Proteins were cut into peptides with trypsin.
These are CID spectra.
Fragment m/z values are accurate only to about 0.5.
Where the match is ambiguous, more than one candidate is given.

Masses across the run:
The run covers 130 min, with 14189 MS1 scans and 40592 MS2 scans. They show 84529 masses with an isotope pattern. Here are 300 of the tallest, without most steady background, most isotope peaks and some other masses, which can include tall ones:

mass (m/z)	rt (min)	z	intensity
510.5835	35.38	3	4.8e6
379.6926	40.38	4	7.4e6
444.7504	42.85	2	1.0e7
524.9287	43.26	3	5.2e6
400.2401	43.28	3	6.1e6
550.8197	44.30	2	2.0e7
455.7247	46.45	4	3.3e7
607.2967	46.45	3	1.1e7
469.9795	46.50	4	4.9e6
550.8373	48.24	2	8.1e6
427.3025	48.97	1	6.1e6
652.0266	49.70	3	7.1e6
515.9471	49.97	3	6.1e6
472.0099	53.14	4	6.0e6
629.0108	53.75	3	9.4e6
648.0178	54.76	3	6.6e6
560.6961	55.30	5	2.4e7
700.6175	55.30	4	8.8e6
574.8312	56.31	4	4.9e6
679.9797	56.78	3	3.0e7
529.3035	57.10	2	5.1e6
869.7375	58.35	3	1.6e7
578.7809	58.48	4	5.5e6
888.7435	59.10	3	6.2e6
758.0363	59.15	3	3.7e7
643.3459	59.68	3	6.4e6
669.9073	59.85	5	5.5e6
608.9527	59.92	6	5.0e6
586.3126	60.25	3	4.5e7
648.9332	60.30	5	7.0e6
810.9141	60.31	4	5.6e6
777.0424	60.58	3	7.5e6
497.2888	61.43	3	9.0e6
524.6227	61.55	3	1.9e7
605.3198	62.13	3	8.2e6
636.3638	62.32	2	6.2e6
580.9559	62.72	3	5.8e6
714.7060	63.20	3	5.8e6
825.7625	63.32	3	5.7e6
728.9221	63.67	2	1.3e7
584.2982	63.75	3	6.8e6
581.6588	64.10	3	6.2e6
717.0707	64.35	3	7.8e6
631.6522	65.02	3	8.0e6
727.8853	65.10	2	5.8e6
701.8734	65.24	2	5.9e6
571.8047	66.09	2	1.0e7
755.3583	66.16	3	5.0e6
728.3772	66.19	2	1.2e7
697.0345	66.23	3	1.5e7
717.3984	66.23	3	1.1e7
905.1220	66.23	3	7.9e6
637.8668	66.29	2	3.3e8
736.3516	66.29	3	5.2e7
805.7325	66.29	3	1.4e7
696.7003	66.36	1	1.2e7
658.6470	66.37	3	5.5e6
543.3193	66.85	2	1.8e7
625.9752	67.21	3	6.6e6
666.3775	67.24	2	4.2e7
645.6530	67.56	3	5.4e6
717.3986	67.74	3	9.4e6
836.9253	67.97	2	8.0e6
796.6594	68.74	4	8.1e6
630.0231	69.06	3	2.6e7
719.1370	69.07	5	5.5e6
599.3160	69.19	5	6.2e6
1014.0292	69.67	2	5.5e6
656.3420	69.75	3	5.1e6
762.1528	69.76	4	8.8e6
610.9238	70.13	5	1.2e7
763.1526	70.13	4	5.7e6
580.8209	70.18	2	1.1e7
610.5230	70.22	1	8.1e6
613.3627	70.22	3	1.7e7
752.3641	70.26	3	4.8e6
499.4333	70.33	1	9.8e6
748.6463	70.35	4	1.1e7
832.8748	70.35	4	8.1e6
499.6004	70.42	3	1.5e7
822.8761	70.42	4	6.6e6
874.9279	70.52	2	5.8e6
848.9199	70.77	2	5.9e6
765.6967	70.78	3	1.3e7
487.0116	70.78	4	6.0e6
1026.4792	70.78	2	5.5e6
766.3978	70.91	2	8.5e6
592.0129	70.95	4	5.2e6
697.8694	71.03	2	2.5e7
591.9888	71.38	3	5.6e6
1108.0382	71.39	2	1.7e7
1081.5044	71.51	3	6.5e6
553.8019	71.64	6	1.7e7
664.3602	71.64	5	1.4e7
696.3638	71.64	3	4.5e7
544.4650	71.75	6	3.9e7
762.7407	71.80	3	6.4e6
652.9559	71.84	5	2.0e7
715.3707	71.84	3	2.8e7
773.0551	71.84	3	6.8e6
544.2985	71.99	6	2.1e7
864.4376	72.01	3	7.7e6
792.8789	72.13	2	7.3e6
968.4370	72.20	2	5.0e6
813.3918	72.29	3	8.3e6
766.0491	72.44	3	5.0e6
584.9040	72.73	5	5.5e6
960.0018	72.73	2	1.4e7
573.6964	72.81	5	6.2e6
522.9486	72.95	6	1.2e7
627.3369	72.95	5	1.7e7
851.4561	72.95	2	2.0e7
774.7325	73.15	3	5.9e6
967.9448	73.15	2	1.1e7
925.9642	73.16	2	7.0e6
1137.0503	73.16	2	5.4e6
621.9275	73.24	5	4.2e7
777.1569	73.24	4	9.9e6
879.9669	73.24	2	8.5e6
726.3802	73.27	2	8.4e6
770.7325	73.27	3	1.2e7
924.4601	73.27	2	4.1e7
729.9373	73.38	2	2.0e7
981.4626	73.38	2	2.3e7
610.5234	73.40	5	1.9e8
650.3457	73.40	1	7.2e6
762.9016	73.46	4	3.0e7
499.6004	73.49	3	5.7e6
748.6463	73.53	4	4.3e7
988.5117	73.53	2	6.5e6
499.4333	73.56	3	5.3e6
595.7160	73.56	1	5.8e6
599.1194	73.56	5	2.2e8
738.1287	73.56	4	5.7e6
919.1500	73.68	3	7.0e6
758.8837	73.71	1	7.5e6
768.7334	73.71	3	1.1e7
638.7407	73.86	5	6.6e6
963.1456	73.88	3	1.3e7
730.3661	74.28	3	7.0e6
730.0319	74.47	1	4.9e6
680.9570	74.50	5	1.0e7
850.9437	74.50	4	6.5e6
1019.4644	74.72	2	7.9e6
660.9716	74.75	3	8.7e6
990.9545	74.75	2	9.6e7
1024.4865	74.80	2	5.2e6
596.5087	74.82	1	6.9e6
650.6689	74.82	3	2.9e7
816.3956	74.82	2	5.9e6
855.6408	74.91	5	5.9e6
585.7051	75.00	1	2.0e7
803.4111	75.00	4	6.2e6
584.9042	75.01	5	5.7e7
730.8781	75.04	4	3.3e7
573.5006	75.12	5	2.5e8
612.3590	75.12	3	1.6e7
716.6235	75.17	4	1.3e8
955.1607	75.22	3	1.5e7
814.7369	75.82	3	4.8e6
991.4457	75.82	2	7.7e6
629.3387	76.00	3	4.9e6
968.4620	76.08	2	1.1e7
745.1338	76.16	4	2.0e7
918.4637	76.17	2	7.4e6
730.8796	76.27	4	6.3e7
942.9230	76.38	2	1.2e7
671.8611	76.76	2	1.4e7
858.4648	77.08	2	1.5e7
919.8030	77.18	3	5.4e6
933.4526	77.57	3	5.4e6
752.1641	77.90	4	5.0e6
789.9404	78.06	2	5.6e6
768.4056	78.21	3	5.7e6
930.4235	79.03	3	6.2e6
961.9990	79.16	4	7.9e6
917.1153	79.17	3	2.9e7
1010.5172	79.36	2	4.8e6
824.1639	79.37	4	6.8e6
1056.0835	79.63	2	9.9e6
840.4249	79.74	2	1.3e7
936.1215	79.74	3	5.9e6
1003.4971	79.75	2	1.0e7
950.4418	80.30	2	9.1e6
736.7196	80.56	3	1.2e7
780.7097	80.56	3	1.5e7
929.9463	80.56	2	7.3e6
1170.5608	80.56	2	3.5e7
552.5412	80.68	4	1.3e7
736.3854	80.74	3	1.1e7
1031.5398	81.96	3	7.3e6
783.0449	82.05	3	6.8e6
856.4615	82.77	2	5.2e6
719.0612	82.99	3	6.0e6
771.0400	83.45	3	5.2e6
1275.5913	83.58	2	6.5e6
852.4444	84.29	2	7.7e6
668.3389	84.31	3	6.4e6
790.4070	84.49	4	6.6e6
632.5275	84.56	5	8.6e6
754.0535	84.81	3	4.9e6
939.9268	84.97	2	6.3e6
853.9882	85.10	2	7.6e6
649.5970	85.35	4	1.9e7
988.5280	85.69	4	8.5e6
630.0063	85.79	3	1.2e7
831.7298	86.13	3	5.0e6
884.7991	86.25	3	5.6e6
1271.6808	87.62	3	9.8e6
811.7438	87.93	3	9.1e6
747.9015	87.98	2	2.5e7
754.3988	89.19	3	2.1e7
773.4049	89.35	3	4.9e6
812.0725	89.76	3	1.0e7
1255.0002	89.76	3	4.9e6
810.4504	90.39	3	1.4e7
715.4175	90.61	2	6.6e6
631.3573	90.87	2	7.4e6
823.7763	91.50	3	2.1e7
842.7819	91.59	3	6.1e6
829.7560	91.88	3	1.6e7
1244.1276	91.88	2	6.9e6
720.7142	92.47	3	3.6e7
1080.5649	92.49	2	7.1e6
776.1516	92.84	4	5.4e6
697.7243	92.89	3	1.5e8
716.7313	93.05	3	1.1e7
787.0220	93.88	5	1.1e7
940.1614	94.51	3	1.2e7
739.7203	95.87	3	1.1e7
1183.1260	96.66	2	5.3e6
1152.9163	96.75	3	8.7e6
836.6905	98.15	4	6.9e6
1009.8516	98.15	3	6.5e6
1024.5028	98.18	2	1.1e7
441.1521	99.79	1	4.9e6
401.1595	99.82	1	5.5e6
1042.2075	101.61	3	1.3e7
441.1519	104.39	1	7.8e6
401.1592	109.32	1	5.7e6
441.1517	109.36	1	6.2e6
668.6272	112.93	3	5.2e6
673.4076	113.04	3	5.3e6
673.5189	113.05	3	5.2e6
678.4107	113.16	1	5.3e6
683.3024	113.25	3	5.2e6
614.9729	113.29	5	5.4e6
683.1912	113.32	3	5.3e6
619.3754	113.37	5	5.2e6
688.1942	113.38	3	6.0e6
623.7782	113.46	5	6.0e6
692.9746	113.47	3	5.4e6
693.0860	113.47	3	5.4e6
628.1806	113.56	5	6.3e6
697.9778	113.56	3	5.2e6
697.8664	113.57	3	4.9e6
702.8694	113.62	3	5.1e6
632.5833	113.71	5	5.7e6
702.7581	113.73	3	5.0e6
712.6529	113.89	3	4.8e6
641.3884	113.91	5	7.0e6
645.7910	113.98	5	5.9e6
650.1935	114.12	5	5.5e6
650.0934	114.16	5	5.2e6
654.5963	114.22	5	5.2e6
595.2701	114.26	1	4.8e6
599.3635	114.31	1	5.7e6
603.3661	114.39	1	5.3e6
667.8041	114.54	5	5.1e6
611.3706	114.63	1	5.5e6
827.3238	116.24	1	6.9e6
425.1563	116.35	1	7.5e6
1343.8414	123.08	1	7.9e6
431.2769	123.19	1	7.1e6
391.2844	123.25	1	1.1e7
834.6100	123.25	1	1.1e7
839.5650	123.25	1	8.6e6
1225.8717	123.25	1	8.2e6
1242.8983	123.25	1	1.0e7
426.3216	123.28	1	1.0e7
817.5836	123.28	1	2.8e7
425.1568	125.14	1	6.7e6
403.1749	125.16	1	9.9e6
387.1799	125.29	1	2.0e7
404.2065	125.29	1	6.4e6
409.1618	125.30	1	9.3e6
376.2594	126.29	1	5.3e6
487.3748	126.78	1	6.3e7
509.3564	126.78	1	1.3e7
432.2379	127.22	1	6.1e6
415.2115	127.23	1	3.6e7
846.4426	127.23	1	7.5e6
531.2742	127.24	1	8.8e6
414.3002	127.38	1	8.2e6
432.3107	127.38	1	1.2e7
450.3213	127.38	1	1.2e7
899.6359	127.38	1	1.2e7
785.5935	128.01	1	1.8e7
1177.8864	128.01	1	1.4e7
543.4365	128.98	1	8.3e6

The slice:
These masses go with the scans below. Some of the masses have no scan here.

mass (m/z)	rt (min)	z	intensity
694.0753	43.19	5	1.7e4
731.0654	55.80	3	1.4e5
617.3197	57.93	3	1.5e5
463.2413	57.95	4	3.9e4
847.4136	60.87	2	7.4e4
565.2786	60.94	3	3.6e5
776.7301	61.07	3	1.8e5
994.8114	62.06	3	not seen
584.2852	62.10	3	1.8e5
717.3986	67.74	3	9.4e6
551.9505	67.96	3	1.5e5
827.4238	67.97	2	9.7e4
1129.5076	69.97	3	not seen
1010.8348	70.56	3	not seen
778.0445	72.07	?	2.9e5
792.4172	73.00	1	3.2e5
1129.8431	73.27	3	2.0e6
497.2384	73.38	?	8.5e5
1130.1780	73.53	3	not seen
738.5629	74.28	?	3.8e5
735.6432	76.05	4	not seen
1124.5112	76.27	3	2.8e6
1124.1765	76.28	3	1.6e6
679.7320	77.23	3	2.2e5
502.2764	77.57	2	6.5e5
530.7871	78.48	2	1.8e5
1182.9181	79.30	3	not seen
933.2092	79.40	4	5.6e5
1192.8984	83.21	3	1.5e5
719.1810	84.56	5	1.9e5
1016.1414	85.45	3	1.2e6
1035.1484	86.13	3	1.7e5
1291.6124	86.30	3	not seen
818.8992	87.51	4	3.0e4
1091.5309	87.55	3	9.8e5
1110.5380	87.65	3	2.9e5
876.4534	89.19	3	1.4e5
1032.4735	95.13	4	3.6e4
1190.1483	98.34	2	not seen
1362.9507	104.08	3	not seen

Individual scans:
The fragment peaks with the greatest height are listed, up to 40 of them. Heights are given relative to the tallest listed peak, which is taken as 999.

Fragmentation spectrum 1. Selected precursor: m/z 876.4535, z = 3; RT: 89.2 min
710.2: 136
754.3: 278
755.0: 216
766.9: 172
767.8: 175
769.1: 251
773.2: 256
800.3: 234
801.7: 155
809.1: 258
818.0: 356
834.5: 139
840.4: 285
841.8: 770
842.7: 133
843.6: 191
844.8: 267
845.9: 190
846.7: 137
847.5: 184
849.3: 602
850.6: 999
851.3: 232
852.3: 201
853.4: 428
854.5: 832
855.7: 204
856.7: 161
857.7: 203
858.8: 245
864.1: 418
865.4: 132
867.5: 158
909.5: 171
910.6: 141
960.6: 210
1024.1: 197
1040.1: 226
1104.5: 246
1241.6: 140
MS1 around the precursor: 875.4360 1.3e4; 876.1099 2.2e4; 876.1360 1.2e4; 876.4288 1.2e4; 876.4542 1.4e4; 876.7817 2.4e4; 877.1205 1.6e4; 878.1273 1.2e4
Proposed peptide: (cam)-ALVEPTLHSEEELEAIVESALYK
Match confidence: unlikely
Matched peaks:
  710.2 y6+
  818.0 b14++
  853.4 b15++
  1024.1 b18++

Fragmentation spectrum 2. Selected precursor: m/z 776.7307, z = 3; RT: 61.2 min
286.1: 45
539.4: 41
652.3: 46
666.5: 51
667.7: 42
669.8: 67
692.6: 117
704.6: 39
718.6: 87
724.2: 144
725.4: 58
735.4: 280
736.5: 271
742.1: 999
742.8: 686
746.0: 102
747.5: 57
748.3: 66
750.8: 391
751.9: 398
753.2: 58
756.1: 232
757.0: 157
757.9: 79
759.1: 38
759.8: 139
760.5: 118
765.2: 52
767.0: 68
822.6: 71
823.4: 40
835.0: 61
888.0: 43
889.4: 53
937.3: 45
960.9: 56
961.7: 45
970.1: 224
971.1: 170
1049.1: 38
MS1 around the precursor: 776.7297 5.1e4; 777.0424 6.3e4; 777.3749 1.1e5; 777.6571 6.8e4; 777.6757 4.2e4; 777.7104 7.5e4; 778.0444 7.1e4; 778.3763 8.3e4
Proposed peptide: unidentified

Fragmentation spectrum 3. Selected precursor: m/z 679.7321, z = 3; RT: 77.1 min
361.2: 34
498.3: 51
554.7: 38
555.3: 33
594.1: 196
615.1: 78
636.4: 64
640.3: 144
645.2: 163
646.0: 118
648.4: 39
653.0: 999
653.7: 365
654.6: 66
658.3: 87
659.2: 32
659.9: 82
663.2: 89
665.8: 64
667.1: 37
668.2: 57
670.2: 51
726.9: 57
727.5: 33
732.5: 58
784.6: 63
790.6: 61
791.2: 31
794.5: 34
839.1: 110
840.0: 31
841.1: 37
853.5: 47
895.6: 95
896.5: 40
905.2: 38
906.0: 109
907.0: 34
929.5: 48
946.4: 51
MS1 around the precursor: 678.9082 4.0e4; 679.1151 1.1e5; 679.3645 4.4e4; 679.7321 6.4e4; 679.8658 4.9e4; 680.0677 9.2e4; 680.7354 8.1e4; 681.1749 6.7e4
Proposed peptide: RELQNLIGAINQLNVLTK
Match confidence: probable
Matched peaks:
  361.2 y3+
  929.5 y8+
  498.3 b9++
  732.5 b13++
  839.1 b15++
  895.6 b16++

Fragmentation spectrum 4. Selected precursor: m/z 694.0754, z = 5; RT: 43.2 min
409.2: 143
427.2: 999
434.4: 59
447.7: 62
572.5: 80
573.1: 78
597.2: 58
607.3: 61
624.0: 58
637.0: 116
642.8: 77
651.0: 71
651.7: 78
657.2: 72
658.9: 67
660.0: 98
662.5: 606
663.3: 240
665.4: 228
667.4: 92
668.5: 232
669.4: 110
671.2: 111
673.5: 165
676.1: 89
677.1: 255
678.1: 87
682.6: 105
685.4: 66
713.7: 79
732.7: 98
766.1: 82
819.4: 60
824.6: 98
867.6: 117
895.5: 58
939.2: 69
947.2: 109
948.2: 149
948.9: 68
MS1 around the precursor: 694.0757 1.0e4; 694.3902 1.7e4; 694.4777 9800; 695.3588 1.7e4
Proposed peptide: (cam)-HQSQC(cam)KDSDWPFC(cam)SDDDWNHKC(cam)PSGC(cam)R
Match confidence: unlikely
Next best: H(cam)QSQC(cam)KDSDWPFC(cam)SDDDWNHKC(cam)PSGC(cam)R, unlikely
Matched peaks under the best match:
  947.2 y15++
  665.4 b10++
  867.6 y14++ or b13++

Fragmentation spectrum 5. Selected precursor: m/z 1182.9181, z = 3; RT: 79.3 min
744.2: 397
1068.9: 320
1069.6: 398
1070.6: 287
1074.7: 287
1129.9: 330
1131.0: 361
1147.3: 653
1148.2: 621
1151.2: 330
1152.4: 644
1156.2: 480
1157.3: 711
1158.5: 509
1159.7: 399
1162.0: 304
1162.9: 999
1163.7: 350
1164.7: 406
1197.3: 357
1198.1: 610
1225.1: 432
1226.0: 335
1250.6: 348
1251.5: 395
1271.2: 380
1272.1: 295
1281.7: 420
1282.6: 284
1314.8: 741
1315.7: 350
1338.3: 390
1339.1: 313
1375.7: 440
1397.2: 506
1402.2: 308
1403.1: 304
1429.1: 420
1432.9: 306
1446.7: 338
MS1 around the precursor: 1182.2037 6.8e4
Proposed peptide: (cam)-VLHPPPDQENVQYADLDFEAILLQPSNSPDK
Match confidence: unlikely
Matched peaks:
  744.2 y7+
  1225.1 b21++
  1281.7 b22++
  1338.3 b23++
  1402.2 b24++
  1068.9 y19++ or b18++

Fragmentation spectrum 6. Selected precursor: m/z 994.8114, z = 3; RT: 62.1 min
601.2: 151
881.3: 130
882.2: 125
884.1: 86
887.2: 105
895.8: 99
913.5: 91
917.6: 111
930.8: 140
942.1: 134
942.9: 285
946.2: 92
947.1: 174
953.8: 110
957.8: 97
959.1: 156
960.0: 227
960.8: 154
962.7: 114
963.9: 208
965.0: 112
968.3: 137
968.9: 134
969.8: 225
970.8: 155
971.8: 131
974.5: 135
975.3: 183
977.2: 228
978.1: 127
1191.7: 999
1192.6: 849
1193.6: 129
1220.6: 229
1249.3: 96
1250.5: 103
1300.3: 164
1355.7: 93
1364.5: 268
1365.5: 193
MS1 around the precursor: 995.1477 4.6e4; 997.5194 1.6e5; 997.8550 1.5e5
Proposed peptide: (cam)-VVETDPSPYC(cam)IVAPDTVIHC(cam)EGEPIK
Match confidence: unlikely
Matched peaks:
  969.8 y17++
  1191.7 y21++
  1364.5 y24++
  601.2 b5+
  1220.6 b21++
  942.1 b17-H2O++
  1249.3 y22++ or b22++

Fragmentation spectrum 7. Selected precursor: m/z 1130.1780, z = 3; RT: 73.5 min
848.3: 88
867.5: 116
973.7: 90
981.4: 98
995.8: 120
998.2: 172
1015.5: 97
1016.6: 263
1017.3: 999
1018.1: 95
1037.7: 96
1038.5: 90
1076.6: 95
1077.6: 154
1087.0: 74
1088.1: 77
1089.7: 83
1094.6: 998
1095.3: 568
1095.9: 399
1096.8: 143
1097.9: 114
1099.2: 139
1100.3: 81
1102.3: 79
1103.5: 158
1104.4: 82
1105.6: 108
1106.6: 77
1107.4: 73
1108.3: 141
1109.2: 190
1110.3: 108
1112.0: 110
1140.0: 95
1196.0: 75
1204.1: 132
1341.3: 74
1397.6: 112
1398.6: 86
Proposed peptide: ESESC(cam)DC(cam)LQGFQIVHSLGGGTGSGM(ox)GTLLMNK selected as M+2
Match confidence: possible
Next best: ESESC(cam)DC(cam)LQGFQIVHSLGGGTGSGMGTLLM(ox)NK selected as M+2, unlikely
Matched peaks under the best match:
  867.5 y18++
  973.7 y20++
  1037.7 y21++
  1140.0 y23++
  1397.6 y27++
  981.4 b8+
  995.8 b17++
  1015.5 b18-H2O++
  1204.1 b23++ or y24++

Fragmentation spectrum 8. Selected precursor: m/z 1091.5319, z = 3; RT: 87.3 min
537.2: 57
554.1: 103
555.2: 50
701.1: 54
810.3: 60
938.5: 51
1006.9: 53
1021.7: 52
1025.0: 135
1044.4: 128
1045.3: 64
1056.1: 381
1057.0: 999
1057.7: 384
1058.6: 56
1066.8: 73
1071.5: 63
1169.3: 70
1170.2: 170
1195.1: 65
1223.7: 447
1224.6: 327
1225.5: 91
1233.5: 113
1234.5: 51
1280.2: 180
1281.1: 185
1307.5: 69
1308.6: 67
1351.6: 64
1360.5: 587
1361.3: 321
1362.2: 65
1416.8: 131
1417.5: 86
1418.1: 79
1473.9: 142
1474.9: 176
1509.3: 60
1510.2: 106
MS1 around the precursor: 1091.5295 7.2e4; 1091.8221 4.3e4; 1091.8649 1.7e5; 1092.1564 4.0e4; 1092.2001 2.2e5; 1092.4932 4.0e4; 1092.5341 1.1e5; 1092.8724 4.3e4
Proposed peptide: AAIANLC(cam)IGDLITAIDGEDTSSMTHLEAQNK
Match confidence: probable
Matched peaks:
  1071.5 y9+
  938.5 y17++
  1195.1 y22++
  1223.7 y23++
  1280.2 y24++
  1360.5 y25++
  1416.8 y26++
  1473.9 y27++
  1509.3 y28++
  1044.4 y29+++
  554.1 b6+
  1057.7 b21++
  537.2 b6-NH3+
  555.2 b6+ 13C

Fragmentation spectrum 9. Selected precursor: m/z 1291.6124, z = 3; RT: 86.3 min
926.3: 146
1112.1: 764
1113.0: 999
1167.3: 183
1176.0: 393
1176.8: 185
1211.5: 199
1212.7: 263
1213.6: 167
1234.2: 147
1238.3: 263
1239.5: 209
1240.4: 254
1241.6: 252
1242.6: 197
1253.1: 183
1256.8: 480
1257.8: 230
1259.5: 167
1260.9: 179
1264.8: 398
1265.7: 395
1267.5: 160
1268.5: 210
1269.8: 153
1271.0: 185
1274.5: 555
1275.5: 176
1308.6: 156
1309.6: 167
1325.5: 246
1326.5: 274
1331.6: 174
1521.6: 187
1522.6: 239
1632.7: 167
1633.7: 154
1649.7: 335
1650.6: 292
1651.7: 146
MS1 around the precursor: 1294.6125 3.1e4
Proposed peptide: ELETVRELLENPVQPINDM(ox)SYFGC(cam)LDSVMENSK
Match confidence: unlikely
Next best: QLETVRELLENPVQPINDM(ox)SYFGC(cam)LDSVMENSK selected as M+1, unlikely; ELETVRELLENPVQPINDMSYFGC(cam)LDSVM(ox)ENSK, unlikely
Matched peaks under the best match:
  1112.1 y19++
  1176.0 y20++
  1274.5 y22++
  1212.7 b10+
  1326.5 b11+
  1522.6 b13+
  1632.7 b14-H2O+
  1308.6 b11-H2O+ or b22-H2O++
  1213.6 b10+ 13C
  1633.7 b14-H2O+ 13C

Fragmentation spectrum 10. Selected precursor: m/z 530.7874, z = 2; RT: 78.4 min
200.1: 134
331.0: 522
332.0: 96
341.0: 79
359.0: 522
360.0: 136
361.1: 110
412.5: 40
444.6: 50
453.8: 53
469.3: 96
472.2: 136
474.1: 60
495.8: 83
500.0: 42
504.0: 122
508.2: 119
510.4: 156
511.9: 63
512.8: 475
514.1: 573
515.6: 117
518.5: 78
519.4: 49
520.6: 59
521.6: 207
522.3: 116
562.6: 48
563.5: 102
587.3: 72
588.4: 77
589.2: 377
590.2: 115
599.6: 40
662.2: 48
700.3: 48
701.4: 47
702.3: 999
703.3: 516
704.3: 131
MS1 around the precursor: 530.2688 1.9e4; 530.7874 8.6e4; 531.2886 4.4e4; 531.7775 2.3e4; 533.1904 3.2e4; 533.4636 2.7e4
Proposed peptide: (cam)-DWIDILTK
Match confidence: possible
Next best: D(cam)WIDILTK, unlikely
Matched peaks under the best match:
  361.1 y3+
  589.2 y5+
  702.3 y6+
  444.6 y7++
  359.0 b2+
  472.2 b3+
  700.3 b5+
  341.0 b2-H2O+
  331.0 a2+
  521.6 prec-H2O++
  360.0 b2+ 13C
  590.2 y5+ 13C
  703.3 y6+ 13C

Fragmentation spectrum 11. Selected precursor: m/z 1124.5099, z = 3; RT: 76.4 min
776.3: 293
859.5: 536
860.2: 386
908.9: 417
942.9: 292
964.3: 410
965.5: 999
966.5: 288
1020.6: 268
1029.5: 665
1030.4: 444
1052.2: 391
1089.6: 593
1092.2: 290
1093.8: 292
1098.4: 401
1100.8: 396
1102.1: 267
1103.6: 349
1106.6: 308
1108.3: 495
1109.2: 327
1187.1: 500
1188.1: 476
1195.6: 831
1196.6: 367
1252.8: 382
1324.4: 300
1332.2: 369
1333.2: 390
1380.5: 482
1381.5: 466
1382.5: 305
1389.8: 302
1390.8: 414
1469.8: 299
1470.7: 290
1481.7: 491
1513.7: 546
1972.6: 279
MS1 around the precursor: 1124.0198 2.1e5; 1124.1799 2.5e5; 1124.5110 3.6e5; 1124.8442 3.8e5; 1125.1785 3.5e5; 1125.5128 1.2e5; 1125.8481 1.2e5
Proposed peptide: ESESC(cam)DC(cam)LQGFQIVHSLGGGTGSGMGTLLMNK selected as M+1
Match confidence: probable
Matched peaks:
  776.3 y7+
  964.3 y9+
  1108.3 y11+
  1380.5 y15+
  859.5 y18++
  908.9 y19++
  965.5 y20++
  1029.5 y21++
  1195.6 y24++
  1332.2 y26++
  1389.8 y27++
  1469.8 y28++
  1513.7 y29++
  1052.2 y30+++
  1020.6 y21-H2O++
  1093.8 y22-H2O++
  1092.2 b9-NH3+
  1972.6 b17-H2O+
  1381.5 y15+ 13C

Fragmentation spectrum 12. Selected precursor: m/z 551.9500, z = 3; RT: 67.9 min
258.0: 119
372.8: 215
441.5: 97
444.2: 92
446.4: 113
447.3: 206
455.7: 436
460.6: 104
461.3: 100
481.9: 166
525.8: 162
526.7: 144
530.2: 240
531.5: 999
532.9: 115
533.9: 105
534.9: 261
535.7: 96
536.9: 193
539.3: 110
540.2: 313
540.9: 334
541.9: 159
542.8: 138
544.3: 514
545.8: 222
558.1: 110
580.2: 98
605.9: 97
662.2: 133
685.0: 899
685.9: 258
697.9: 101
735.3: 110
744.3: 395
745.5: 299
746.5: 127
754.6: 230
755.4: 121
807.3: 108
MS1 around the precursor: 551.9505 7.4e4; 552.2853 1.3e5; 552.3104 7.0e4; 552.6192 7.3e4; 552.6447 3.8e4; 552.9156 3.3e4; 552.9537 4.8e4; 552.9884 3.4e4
Proposed peptide: QDHLTWEWNLAIK
Match confidence: confident
Matched peaks:
  444.2 y4+
  744.3 y6+
  372.8 y6++
  530.2 y8++
  455.7 b7++
  605.9 b9++
  662.2 b10++
  697.9 b11++
  754.6 b12++ or y12-H2O++

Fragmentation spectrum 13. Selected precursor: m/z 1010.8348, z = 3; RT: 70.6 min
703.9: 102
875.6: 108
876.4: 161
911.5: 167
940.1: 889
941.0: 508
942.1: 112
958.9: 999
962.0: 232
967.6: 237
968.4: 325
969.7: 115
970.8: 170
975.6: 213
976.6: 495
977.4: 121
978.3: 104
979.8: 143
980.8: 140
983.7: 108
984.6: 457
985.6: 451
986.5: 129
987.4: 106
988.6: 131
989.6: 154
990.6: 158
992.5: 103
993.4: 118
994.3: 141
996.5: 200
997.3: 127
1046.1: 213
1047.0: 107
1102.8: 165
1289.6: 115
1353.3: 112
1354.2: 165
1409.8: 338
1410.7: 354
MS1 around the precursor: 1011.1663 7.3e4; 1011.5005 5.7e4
Proposed peptide: VIIEDEQLVLGASQEPVGRWDQDYDR
Match confidence: probable
Matched peaks:
  703.9 y11++
  996.5 y17++
  1046.1 y18++
  1102.8 y19++
  1353.3 y23++
  1409.8 y24++
  1289.6 b23++

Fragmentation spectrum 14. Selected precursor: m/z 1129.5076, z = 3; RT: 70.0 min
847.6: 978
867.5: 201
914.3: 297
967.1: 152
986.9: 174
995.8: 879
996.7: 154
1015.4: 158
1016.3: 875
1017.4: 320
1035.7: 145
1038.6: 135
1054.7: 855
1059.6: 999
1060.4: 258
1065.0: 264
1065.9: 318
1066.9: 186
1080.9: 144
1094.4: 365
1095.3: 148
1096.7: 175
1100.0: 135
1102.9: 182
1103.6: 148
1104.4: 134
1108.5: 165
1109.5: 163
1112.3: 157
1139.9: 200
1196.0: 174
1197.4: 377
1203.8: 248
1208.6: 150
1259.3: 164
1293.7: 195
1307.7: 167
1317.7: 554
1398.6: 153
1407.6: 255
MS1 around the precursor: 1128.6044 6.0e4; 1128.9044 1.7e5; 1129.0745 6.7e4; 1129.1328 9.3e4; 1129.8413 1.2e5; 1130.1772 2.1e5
Proposed peptide: ESESC(cam)DC(cam)LQGFQIVHSLGGGTGSGM(ox)GTLLMNK
Match confidence: unlikely
Next best: ESESC(cam)DC(cam)LQGFQIVHSLGGGTGSGMGTLLM(ox)NK, unlikely
Matched peaks under the best match:
  867.5 y18++
  1139.9 y23++
  1203.8 y24++
  995.8 b17++
  1208.6 y12-NH3+

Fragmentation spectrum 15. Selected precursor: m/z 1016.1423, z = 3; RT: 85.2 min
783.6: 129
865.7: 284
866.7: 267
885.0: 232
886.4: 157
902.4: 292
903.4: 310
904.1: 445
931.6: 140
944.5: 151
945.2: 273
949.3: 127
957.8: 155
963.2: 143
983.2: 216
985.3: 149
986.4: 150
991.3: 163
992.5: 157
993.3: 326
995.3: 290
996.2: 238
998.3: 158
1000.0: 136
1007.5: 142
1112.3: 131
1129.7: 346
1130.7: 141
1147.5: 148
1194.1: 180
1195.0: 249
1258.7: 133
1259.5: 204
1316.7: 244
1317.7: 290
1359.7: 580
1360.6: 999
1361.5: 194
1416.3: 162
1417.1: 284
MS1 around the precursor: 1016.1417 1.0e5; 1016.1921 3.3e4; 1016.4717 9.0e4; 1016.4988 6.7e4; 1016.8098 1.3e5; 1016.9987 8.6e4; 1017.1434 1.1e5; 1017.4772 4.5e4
Proposed peptide: TNISDEESEQATEMLVHNAQNLMQSVK
Match confidence: possible
Matched peaks:
  1129.7 y20++
  1194.1 y21++
  1258.7 y22++
  1359.7 y24++
  1416.3 y25++
  783.6 b14++
  957.8 y17++ or b17++

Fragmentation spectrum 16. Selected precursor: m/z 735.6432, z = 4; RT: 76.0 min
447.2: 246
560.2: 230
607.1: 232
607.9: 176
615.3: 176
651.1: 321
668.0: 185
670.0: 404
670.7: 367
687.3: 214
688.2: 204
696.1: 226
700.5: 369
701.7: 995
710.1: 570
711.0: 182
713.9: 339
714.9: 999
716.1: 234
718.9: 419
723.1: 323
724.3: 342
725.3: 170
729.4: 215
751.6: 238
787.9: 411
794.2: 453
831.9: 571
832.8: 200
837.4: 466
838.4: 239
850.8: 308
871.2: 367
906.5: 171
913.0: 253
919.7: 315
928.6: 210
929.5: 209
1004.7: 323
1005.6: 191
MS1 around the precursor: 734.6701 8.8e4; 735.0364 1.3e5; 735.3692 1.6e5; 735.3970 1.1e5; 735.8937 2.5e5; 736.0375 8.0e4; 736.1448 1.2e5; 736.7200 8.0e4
Proposed peptide: (cam)-SRPHENVVVSPHGIASILGMLQLGADGK
Match confidence: unlikely
Next best: SRPH(cam)ENVVVSPHGIASILGMLQLGADGK, unlikely
Matched peaks under the best match:
  447.2 y5+
  560.2 y6+
  687.3 y14++
  919.7 b17++
  651.1 b18+++
  1004.7 b19++
  713.9 b20+++
  751.6 b21+++
  913.0 b26+++
  831.9 b23+++ or y17-H2O++

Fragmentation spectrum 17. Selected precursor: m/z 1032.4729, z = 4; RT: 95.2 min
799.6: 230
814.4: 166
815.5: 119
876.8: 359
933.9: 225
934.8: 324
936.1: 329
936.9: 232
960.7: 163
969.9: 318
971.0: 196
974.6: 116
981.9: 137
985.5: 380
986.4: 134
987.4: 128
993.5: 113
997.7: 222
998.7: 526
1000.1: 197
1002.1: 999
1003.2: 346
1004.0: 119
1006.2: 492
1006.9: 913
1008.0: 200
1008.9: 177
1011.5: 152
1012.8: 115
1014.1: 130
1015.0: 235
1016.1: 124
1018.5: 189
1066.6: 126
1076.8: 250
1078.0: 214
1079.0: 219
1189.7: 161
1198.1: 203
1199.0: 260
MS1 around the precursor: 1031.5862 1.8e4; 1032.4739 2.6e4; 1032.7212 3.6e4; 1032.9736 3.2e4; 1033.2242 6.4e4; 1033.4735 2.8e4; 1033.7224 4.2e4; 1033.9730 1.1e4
Proposed peptide: not identified

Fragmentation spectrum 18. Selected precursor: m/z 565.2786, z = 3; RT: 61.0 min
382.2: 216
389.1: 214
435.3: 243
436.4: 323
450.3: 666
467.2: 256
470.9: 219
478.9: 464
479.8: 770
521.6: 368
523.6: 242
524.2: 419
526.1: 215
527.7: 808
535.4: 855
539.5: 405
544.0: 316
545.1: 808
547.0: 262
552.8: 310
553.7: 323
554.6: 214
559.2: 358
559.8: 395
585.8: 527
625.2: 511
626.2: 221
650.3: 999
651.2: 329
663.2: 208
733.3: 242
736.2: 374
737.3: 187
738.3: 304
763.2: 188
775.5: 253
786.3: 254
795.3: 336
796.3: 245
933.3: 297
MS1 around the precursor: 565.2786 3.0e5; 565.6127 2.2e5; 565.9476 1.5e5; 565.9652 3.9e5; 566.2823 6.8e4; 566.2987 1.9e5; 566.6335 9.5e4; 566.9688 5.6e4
Proposed peptide: YRWTEYGLTFTEK
Match confidence: confident
Matched peaks:
  524.2 y4+
  625.2 y5+
  738.3 y6+
  795.3 y7+
  479.8 y8++
  544.0 y9++
  736.2 b5+
  450.3 b6++
  478.9 b7++
  535.4 b8++
  585.8 b9++
  526.1 b8-H2O++
  559.2 prec-H2O+++
  626.2 y5+ 13C
  737.3 b5+ 13C

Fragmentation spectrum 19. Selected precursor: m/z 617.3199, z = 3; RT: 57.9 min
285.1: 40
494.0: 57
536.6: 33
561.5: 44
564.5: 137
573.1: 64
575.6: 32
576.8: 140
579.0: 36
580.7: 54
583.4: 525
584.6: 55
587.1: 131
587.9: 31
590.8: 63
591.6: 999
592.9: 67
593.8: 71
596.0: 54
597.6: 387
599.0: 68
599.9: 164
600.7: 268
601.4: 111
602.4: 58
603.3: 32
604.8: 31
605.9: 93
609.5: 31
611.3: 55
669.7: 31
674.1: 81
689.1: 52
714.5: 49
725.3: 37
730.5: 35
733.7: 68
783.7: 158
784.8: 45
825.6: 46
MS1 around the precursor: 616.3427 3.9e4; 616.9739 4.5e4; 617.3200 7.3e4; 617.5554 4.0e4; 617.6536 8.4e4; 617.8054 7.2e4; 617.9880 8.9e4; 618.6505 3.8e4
Proposed peptide: FHVELEQELAELHQK
Match confidence: probable
Matched peaks:
  783.7 y13++
  285.1 b2+
  599.0 b10++

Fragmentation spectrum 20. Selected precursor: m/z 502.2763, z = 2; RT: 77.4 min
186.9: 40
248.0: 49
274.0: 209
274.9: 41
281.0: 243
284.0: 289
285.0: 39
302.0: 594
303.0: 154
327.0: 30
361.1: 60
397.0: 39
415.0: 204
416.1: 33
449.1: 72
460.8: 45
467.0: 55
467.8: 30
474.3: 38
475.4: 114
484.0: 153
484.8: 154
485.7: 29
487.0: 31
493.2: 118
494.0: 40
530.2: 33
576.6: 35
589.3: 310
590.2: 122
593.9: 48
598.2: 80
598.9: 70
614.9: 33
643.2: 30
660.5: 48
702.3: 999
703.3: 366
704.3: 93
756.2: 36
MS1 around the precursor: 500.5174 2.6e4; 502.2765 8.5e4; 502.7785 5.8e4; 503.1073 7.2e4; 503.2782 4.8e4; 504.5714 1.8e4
Proposed peptide: DWIDILTK
Match confidence: confident
Matched peaks:
  248.0 y2+
  361.1 y3+
  474.3 y4+
  589.3 y5+
  702.3 y6+
  302.0 b2+
  415.0 b3+
  530.2 b4+
  643.2 b5+
  756.2 b6+
  284.0 b2-H2O+
  397.0 b3-H2O+
  274.0 a2+
  493.2 prec-H2O++
  416.1 b3+ 13C
  590.2 y5+ 13C
  703.3 y6+ 13C

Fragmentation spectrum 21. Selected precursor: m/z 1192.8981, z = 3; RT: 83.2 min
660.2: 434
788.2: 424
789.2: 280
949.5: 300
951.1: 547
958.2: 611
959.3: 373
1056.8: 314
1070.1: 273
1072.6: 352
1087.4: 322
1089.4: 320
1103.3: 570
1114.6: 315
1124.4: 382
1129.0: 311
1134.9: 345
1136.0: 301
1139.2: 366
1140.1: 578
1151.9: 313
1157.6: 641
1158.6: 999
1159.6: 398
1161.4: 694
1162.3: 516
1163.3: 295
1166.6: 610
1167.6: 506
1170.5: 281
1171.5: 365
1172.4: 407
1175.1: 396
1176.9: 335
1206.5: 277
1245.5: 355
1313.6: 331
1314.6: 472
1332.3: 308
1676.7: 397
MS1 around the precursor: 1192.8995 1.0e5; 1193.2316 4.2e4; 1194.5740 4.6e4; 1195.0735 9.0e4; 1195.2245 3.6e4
Proposed peptide: VVTTFDSAQGTVGSLLVDEYYNEEGLQNGEGQR selected as M+1
Match confidence: likely
Next best: VVTTFDSAQGTVGSLLVDEYYN(deam)EEGLQNGEGQR, unlikely
Matched peaks under the best match:
  660.2 y6+
  788.2 y7+
  958.2 y9+
  1087.4 y10+
  951.1 y16++
  1056.8 y18++
  949.5 b9+
  1206.5 b12+
  1114.6 b21-H2O++
  1171.5 b22-H2O++
  1245.5 b23++ or b13-H2O+
  789.2 y7+ 13C
  959.3 y9+ 13C

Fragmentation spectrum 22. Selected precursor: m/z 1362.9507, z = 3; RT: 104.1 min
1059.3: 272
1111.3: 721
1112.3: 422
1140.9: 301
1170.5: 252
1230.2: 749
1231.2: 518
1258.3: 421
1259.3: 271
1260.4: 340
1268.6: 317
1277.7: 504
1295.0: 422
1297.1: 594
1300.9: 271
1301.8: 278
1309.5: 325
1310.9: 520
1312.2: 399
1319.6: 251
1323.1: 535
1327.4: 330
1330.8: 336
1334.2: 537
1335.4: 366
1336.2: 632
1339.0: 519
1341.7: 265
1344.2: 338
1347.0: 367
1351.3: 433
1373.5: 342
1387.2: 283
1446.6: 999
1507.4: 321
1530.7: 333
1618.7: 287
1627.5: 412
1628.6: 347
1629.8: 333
Proposed peptide: SLGQNPTEAELQDMINEVDADGN(deam)GTIDFPEFLTM(ox)MAR
Match confidence: unlikely
Next best: SLGQNPTEAELQDMINEVDADGNGTIDFPEFLTM(ox)MAR selected as M+1, unlikely
Matched peaks under the best match:
  1111.3 y9+
  1258.3 y10+
  1373.5 y11+
  1059.3 y19++
  1530.7 y27++
  1627.5 b15+
  1300.9 b25++
  1112.3 y9+ 13C
  1259.3 y10+ 13C
  1628.6 b15+ 13C

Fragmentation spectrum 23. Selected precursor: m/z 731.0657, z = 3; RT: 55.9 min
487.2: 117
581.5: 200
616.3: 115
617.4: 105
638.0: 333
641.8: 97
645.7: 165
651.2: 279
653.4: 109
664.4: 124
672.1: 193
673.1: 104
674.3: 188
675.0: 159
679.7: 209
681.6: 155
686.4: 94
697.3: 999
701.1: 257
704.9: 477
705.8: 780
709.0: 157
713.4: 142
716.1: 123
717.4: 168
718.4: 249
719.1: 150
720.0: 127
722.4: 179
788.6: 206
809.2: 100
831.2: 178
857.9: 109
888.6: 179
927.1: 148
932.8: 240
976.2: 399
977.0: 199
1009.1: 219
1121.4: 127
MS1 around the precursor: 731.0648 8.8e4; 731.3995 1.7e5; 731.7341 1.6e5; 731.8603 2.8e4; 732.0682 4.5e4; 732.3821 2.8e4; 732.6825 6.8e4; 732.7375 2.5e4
Proposed peptide: (cam)-ILEAHQNVAQLSLTEAQLR
Match confidence: unlikely
Matched peaks:
  487.2 y4+
  616.3 y5+
  717.4 y6+
  581.5 b10++
  638.0 b11++
  681.6 b12++
  788.6 b14++
  888.6 b16++
  1009.1 b18++

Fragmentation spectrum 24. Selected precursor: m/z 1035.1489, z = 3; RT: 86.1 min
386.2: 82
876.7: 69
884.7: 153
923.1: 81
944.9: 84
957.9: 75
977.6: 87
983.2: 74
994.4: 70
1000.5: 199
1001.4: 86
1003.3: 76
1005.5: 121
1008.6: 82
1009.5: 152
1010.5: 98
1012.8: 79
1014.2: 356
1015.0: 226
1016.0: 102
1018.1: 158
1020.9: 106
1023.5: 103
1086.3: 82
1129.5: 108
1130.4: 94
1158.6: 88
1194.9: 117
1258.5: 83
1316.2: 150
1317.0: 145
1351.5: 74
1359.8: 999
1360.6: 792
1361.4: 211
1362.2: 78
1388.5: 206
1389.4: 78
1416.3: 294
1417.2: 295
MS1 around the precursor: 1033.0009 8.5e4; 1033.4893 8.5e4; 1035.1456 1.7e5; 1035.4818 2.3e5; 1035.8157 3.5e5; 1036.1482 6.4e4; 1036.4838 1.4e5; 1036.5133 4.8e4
Proposed peptide: (cam)-TNISDEESEQATEMLVHNAQNLMQSVK
Match confidence: unlikely
Matched peaks:
  957.9 y17++
  1086.3 y19++
  1129.5 y20++
  1258.5 y22++
  1316.2 y23++
  1359.8 y24++
  1416.3 y25++
  386.2 b3+
  1000.5 y9-H2O+
  1012.8 y18-H2O++
  977.6 b17-H2O++
  1001.4 y9-H2O+ 13C

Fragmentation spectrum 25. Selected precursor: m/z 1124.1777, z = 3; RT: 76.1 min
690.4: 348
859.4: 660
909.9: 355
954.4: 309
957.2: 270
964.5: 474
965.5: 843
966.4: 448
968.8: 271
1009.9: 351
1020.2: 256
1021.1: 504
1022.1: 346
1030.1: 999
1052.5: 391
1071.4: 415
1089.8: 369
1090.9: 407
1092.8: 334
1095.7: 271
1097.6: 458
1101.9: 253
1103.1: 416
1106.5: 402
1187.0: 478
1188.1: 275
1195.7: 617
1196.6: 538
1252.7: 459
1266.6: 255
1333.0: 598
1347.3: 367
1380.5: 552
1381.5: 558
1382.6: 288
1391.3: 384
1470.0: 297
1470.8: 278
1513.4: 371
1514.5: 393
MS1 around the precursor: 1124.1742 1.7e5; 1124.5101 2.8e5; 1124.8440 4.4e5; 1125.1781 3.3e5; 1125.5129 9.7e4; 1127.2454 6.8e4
Proposed peptide: ESESC(cam)DC(cam)LQGFQIVHSLGGGTGSGMGTLLMNK
Match confidence: probable
Matched peaks:
  964.5 y9+
  1266.6 y13+
  1380.5 y15+
  859.4 y18++
  965.5 y20++
  1103.1 y22++
  1195.7 y24++
  1470.0 y28++
  1513.4 y29++
  1381.5 y15+ 13C

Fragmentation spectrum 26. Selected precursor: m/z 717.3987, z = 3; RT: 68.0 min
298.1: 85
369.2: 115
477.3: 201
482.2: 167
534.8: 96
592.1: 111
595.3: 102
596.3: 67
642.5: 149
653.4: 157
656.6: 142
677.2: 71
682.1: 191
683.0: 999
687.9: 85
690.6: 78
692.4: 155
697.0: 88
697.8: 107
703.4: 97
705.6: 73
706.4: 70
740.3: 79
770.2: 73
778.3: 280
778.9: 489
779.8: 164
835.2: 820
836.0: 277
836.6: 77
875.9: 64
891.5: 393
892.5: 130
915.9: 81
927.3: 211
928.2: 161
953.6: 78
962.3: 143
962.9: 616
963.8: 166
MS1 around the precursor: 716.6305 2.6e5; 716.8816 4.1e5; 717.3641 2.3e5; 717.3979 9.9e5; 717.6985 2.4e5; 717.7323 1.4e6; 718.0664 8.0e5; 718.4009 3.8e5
Proposed peptide: VIVIGIGNSGGDLAVEISHTAK
Match confidence: likely
Matched peaks:
  534.8 y10++
  592.1 y11++
  778.9 y16++
  835.2 y17++
  482.2 b5+
  595.3 b6+
  683.0 b15++
  836.6 b9-NH3+

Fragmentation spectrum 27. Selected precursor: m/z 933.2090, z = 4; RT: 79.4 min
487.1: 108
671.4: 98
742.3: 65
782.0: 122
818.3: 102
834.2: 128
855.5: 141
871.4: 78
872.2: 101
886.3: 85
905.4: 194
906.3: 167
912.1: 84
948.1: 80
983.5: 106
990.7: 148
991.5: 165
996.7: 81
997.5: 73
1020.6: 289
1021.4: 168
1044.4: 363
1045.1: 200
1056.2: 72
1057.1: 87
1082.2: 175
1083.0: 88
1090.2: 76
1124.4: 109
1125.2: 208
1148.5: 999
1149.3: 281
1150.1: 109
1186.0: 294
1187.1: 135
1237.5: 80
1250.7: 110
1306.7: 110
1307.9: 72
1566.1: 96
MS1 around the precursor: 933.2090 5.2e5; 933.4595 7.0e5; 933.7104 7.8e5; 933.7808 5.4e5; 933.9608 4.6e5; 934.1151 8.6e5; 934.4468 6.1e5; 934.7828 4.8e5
Proposed peptide: unknown

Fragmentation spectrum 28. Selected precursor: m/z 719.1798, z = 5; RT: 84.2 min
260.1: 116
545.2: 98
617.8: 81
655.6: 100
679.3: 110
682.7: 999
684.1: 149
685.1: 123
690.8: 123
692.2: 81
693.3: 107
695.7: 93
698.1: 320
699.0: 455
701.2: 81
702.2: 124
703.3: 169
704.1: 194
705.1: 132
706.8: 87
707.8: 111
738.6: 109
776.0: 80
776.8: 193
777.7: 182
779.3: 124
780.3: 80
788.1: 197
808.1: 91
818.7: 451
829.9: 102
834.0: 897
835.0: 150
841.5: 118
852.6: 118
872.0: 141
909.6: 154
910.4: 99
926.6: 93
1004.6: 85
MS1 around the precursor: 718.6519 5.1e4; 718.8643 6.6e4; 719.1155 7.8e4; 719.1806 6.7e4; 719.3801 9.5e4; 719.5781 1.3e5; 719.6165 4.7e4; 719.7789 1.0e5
Proposed peptide: unidentified

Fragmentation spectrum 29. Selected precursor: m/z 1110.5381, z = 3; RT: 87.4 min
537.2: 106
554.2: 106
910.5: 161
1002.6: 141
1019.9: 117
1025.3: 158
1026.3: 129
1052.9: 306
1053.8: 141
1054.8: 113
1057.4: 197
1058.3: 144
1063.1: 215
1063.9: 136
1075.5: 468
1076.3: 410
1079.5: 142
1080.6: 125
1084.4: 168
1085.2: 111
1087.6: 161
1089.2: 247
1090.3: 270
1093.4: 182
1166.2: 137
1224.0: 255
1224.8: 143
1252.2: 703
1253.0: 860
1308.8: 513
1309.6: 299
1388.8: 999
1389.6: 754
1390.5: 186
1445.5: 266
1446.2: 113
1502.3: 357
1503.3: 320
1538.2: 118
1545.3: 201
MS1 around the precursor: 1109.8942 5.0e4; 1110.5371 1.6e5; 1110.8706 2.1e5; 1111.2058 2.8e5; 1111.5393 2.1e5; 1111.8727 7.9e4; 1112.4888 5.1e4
Proposed peptide: AAIANLC(cam)IGDLITAIDGEDTSSMTH(cam)LEAQNK
Match confidence: unlikely
Next best: AAIANLC(cam)IGDLITAIDGEDTSSM(cam)THLEAQNK, unlikely; AAIANLC(cam)IGDLITAID(cam)GEDTSSMTHLEAQNK, unlikely; AAIANLC(cam)IGDLITAIDGED(cam)TSSMTHLEAQNK, unlikely
Matched peaks under the best match:
  910.5 y16++
  1002.6 y18++
  1052.9 y19++
  1166.2 y21++
  1224.0 y22++
  1252.2 y23++
  1308.8 y24++
  1388.8 y25++
  1445.5 y26++
  1502.3 y27++
  554.2 b6+

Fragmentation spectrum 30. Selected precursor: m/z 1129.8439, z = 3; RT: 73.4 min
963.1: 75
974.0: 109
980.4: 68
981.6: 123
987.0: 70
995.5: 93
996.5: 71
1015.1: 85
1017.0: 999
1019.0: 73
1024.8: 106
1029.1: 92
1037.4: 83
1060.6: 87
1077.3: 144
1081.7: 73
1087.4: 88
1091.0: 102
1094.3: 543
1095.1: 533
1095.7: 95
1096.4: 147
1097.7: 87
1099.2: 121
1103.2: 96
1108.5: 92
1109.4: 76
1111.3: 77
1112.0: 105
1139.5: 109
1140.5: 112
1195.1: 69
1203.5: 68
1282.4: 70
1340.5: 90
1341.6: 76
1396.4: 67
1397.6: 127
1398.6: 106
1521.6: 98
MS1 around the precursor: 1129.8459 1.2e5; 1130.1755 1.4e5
Proposed peptide: ESESC(cam)DC(cam)LQGFQIVHSLGGGTGSGM(ox)GTLLMNK selected as M+1
Match confidence: possible
Next best: ESESC(cam)DC(cam)LQGFQIVHSLGGGTGSGMGTLLM(ox)NK selected as M+1, possible
Matched peaks under the best match:
  980.4 y9+
  1111.3 y22++
  1139.5 y23++
  1203.5 y24++
  1340.5 y26++
  1397.6 y27++
  1521.6 y29++
  1024.8 b18++
  1081.7 b20++
  987.0 b17-H2O++

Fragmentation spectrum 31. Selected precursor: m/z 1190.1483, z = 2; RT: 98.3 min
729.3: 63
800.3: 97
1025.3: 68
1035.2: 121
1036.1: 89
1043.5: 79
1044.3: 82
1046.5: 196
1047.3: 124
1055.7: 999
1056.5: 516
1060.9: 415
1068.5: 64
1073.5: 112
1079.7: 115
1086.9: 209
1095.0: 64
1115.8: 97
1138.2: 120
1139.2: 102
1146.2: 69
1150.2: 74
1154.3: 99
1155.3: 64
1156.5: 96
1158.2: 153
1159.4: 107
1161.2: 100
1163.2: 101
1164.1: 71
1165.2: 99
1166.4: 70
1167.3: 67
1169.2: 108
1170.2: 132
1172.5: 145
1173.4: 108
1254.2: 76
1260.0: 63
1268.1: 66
Proposed peptide: (cam)-VIPGAAEGSSDLAQLLAELGGVVR
Match confidence: unlikely
Matched peaks:
  729.3 y7+
  800.3 y8+
  1055.7 y22++
  1154.3 b12+ or y11+

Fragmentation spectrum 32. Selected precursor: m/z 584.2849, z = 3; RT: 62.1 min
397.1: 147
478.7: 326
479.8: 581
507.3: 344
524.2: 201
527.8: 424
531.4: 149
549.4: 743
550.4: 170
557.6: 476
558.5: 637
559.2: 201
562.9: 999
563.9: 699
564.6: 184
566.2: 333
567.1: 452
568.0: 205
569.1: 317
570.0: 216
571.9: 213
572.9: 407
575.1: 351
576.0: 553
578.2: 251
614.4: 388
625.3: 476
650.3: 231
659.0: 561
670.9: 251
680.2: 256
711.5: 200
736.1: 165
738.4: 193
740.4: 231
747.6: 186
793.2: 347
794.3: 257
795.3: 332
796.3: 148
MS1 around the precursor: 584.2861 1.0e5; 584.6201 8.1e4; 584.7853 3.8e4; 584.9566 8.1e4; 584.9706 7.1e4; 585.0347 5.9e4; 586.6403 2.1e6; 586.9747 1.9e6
Proposed peptide: YRWTE(cam)YGLTFTEK
Match confidence: unlikely
Next best: (cam)-YRWTEYGLTFTEK, unlikely
Matched peaks under the best match:
  524.2 y4+
  625.3 y5+
  795.3 y7+
  479.8 y8++
  572.9 y9++
  793.2 b5+
  397.1 b5++
  478.7 b6++
  507.3 b7++
  614.4 b9++
  738.4 b11++ or y6+
  578.2 prec-H2O+++
  796.3 y7+ 13C

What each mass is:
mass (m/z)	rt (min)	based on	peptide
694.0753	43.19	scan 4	(cam)-HQSQC(cam)KDSDWPFC(cam)SDDDWNHKC(cam)PSGC(cam)R (only a guess)
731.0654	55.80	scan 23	(cam)-ILEAHQNVAQLSLTEAQLR (only a guess)
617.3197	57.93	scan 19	FHVELEQELAELHQK
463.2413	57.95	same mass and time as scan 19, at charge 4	FHVELEQELAELHQK
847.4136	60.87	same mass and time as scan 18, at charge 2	YRWTEYGLTFTEK
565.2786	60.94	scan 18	YRWTEYGLTFTEK
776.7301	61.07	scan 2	unknown
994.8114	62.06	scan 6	(cam)-VVETDPSPYC(cam)IVAPDTVIHC(cam)EGEPIK (only a guess)
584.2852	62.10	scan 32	YRWTE(cam)YGLTFTEK (only a guess)
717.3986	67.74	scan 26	VIVIGIGNSGGDLAVEISHTAK (uncertain)
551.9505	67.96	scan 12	QDHLTWEWNLAIK
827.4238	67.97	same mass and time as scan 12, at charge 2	QDHLTWEWNLAIK
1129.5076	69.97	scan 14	ESESC(cam)DC(cam)LQGFQIVHSLGGGTGSGM(ox)GTLLMNK (only a guess)
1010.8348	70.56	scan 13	VIIEDEQLVLGASQEPVGRWDQDYDR
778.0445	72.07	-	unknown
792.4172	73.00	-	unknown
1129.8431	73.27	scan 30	ESESC(cam)DC(cam)LQGFQIVHSLGGGTGSGM(ox)GTLLMNK selected as M+1 (site uncertain)
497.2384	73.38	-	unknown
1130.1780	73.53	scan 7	ESESC(cam)DC(cam)LQGFQIVHSLGGGTGSGM(ox)GTLLMNK selected as M+2 (only a guess)
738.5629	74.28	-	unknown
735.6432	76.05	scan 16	(cam)-SRPHENVVVSPHGIASILGMLQLGADGK (only a guess)
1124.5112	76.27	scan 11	ESESC(cam)DC(cam)LQGFQIVHSLGGGTGSGMGTLLMNK selected as M+1
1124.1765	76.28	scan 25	ESESC(cam)DC(cam)LQGFQIVHSLGGGTGSGMGTLLMNK
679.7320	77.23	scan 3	RELQNLIGAINQLNVLTK
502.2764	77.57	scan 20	DWIDILTK
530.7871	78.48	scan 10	(cam)-DWIDILTK (only a guess)
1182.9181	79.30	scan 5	(cam)-VLHPPPDQENVQYADLDFEAILLQPSNSPDK (only a guess)
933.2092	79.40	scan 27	unknown
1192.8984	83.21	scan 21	VVTTFDSAQGTVGSLLVDEYYNEEGLQNGEGQR selected as M+1 (uncertain)
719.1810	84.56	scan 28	unknown
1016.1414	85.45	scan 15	TNISDEESEQATEMLVHNAQNLMQSVK (uncertain)
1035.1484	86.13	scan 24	(cam)-TNISDEESEQATEMLVHNAQNLMQSVK (only a guess)
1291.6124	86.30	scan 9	ELETVRELLENPVQPINDM(ox)SYFGC(cam)LDSVMENSK (only a guess)
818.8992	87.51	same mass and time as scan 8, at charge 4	AAIANLC(cam)IGDLITAIDGEDTSSMTHLEAQNK
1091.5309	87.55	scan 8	AAIANLC(cam)IGDLITAIDGEDTSSMTHLEAQNK
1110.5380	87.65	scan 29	AAIANLC(cam)IGDLITAIDGEDTSSMTH(cam)LEAQNK (only a guess)
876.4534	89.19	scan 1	(cam)-ALVEPTLHSEEELEAIVESALYK (only a guess)
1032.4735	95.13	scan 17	unknown
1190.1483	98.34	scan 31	(cam)-VIPGAAEGSSDLAQLLAELGGVVR (only a guess)
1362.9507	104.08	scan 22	SLGQNPTEAELQDMINEVDADGN(deam)GTIDFPEFLTM(ox)MAR (only a guess)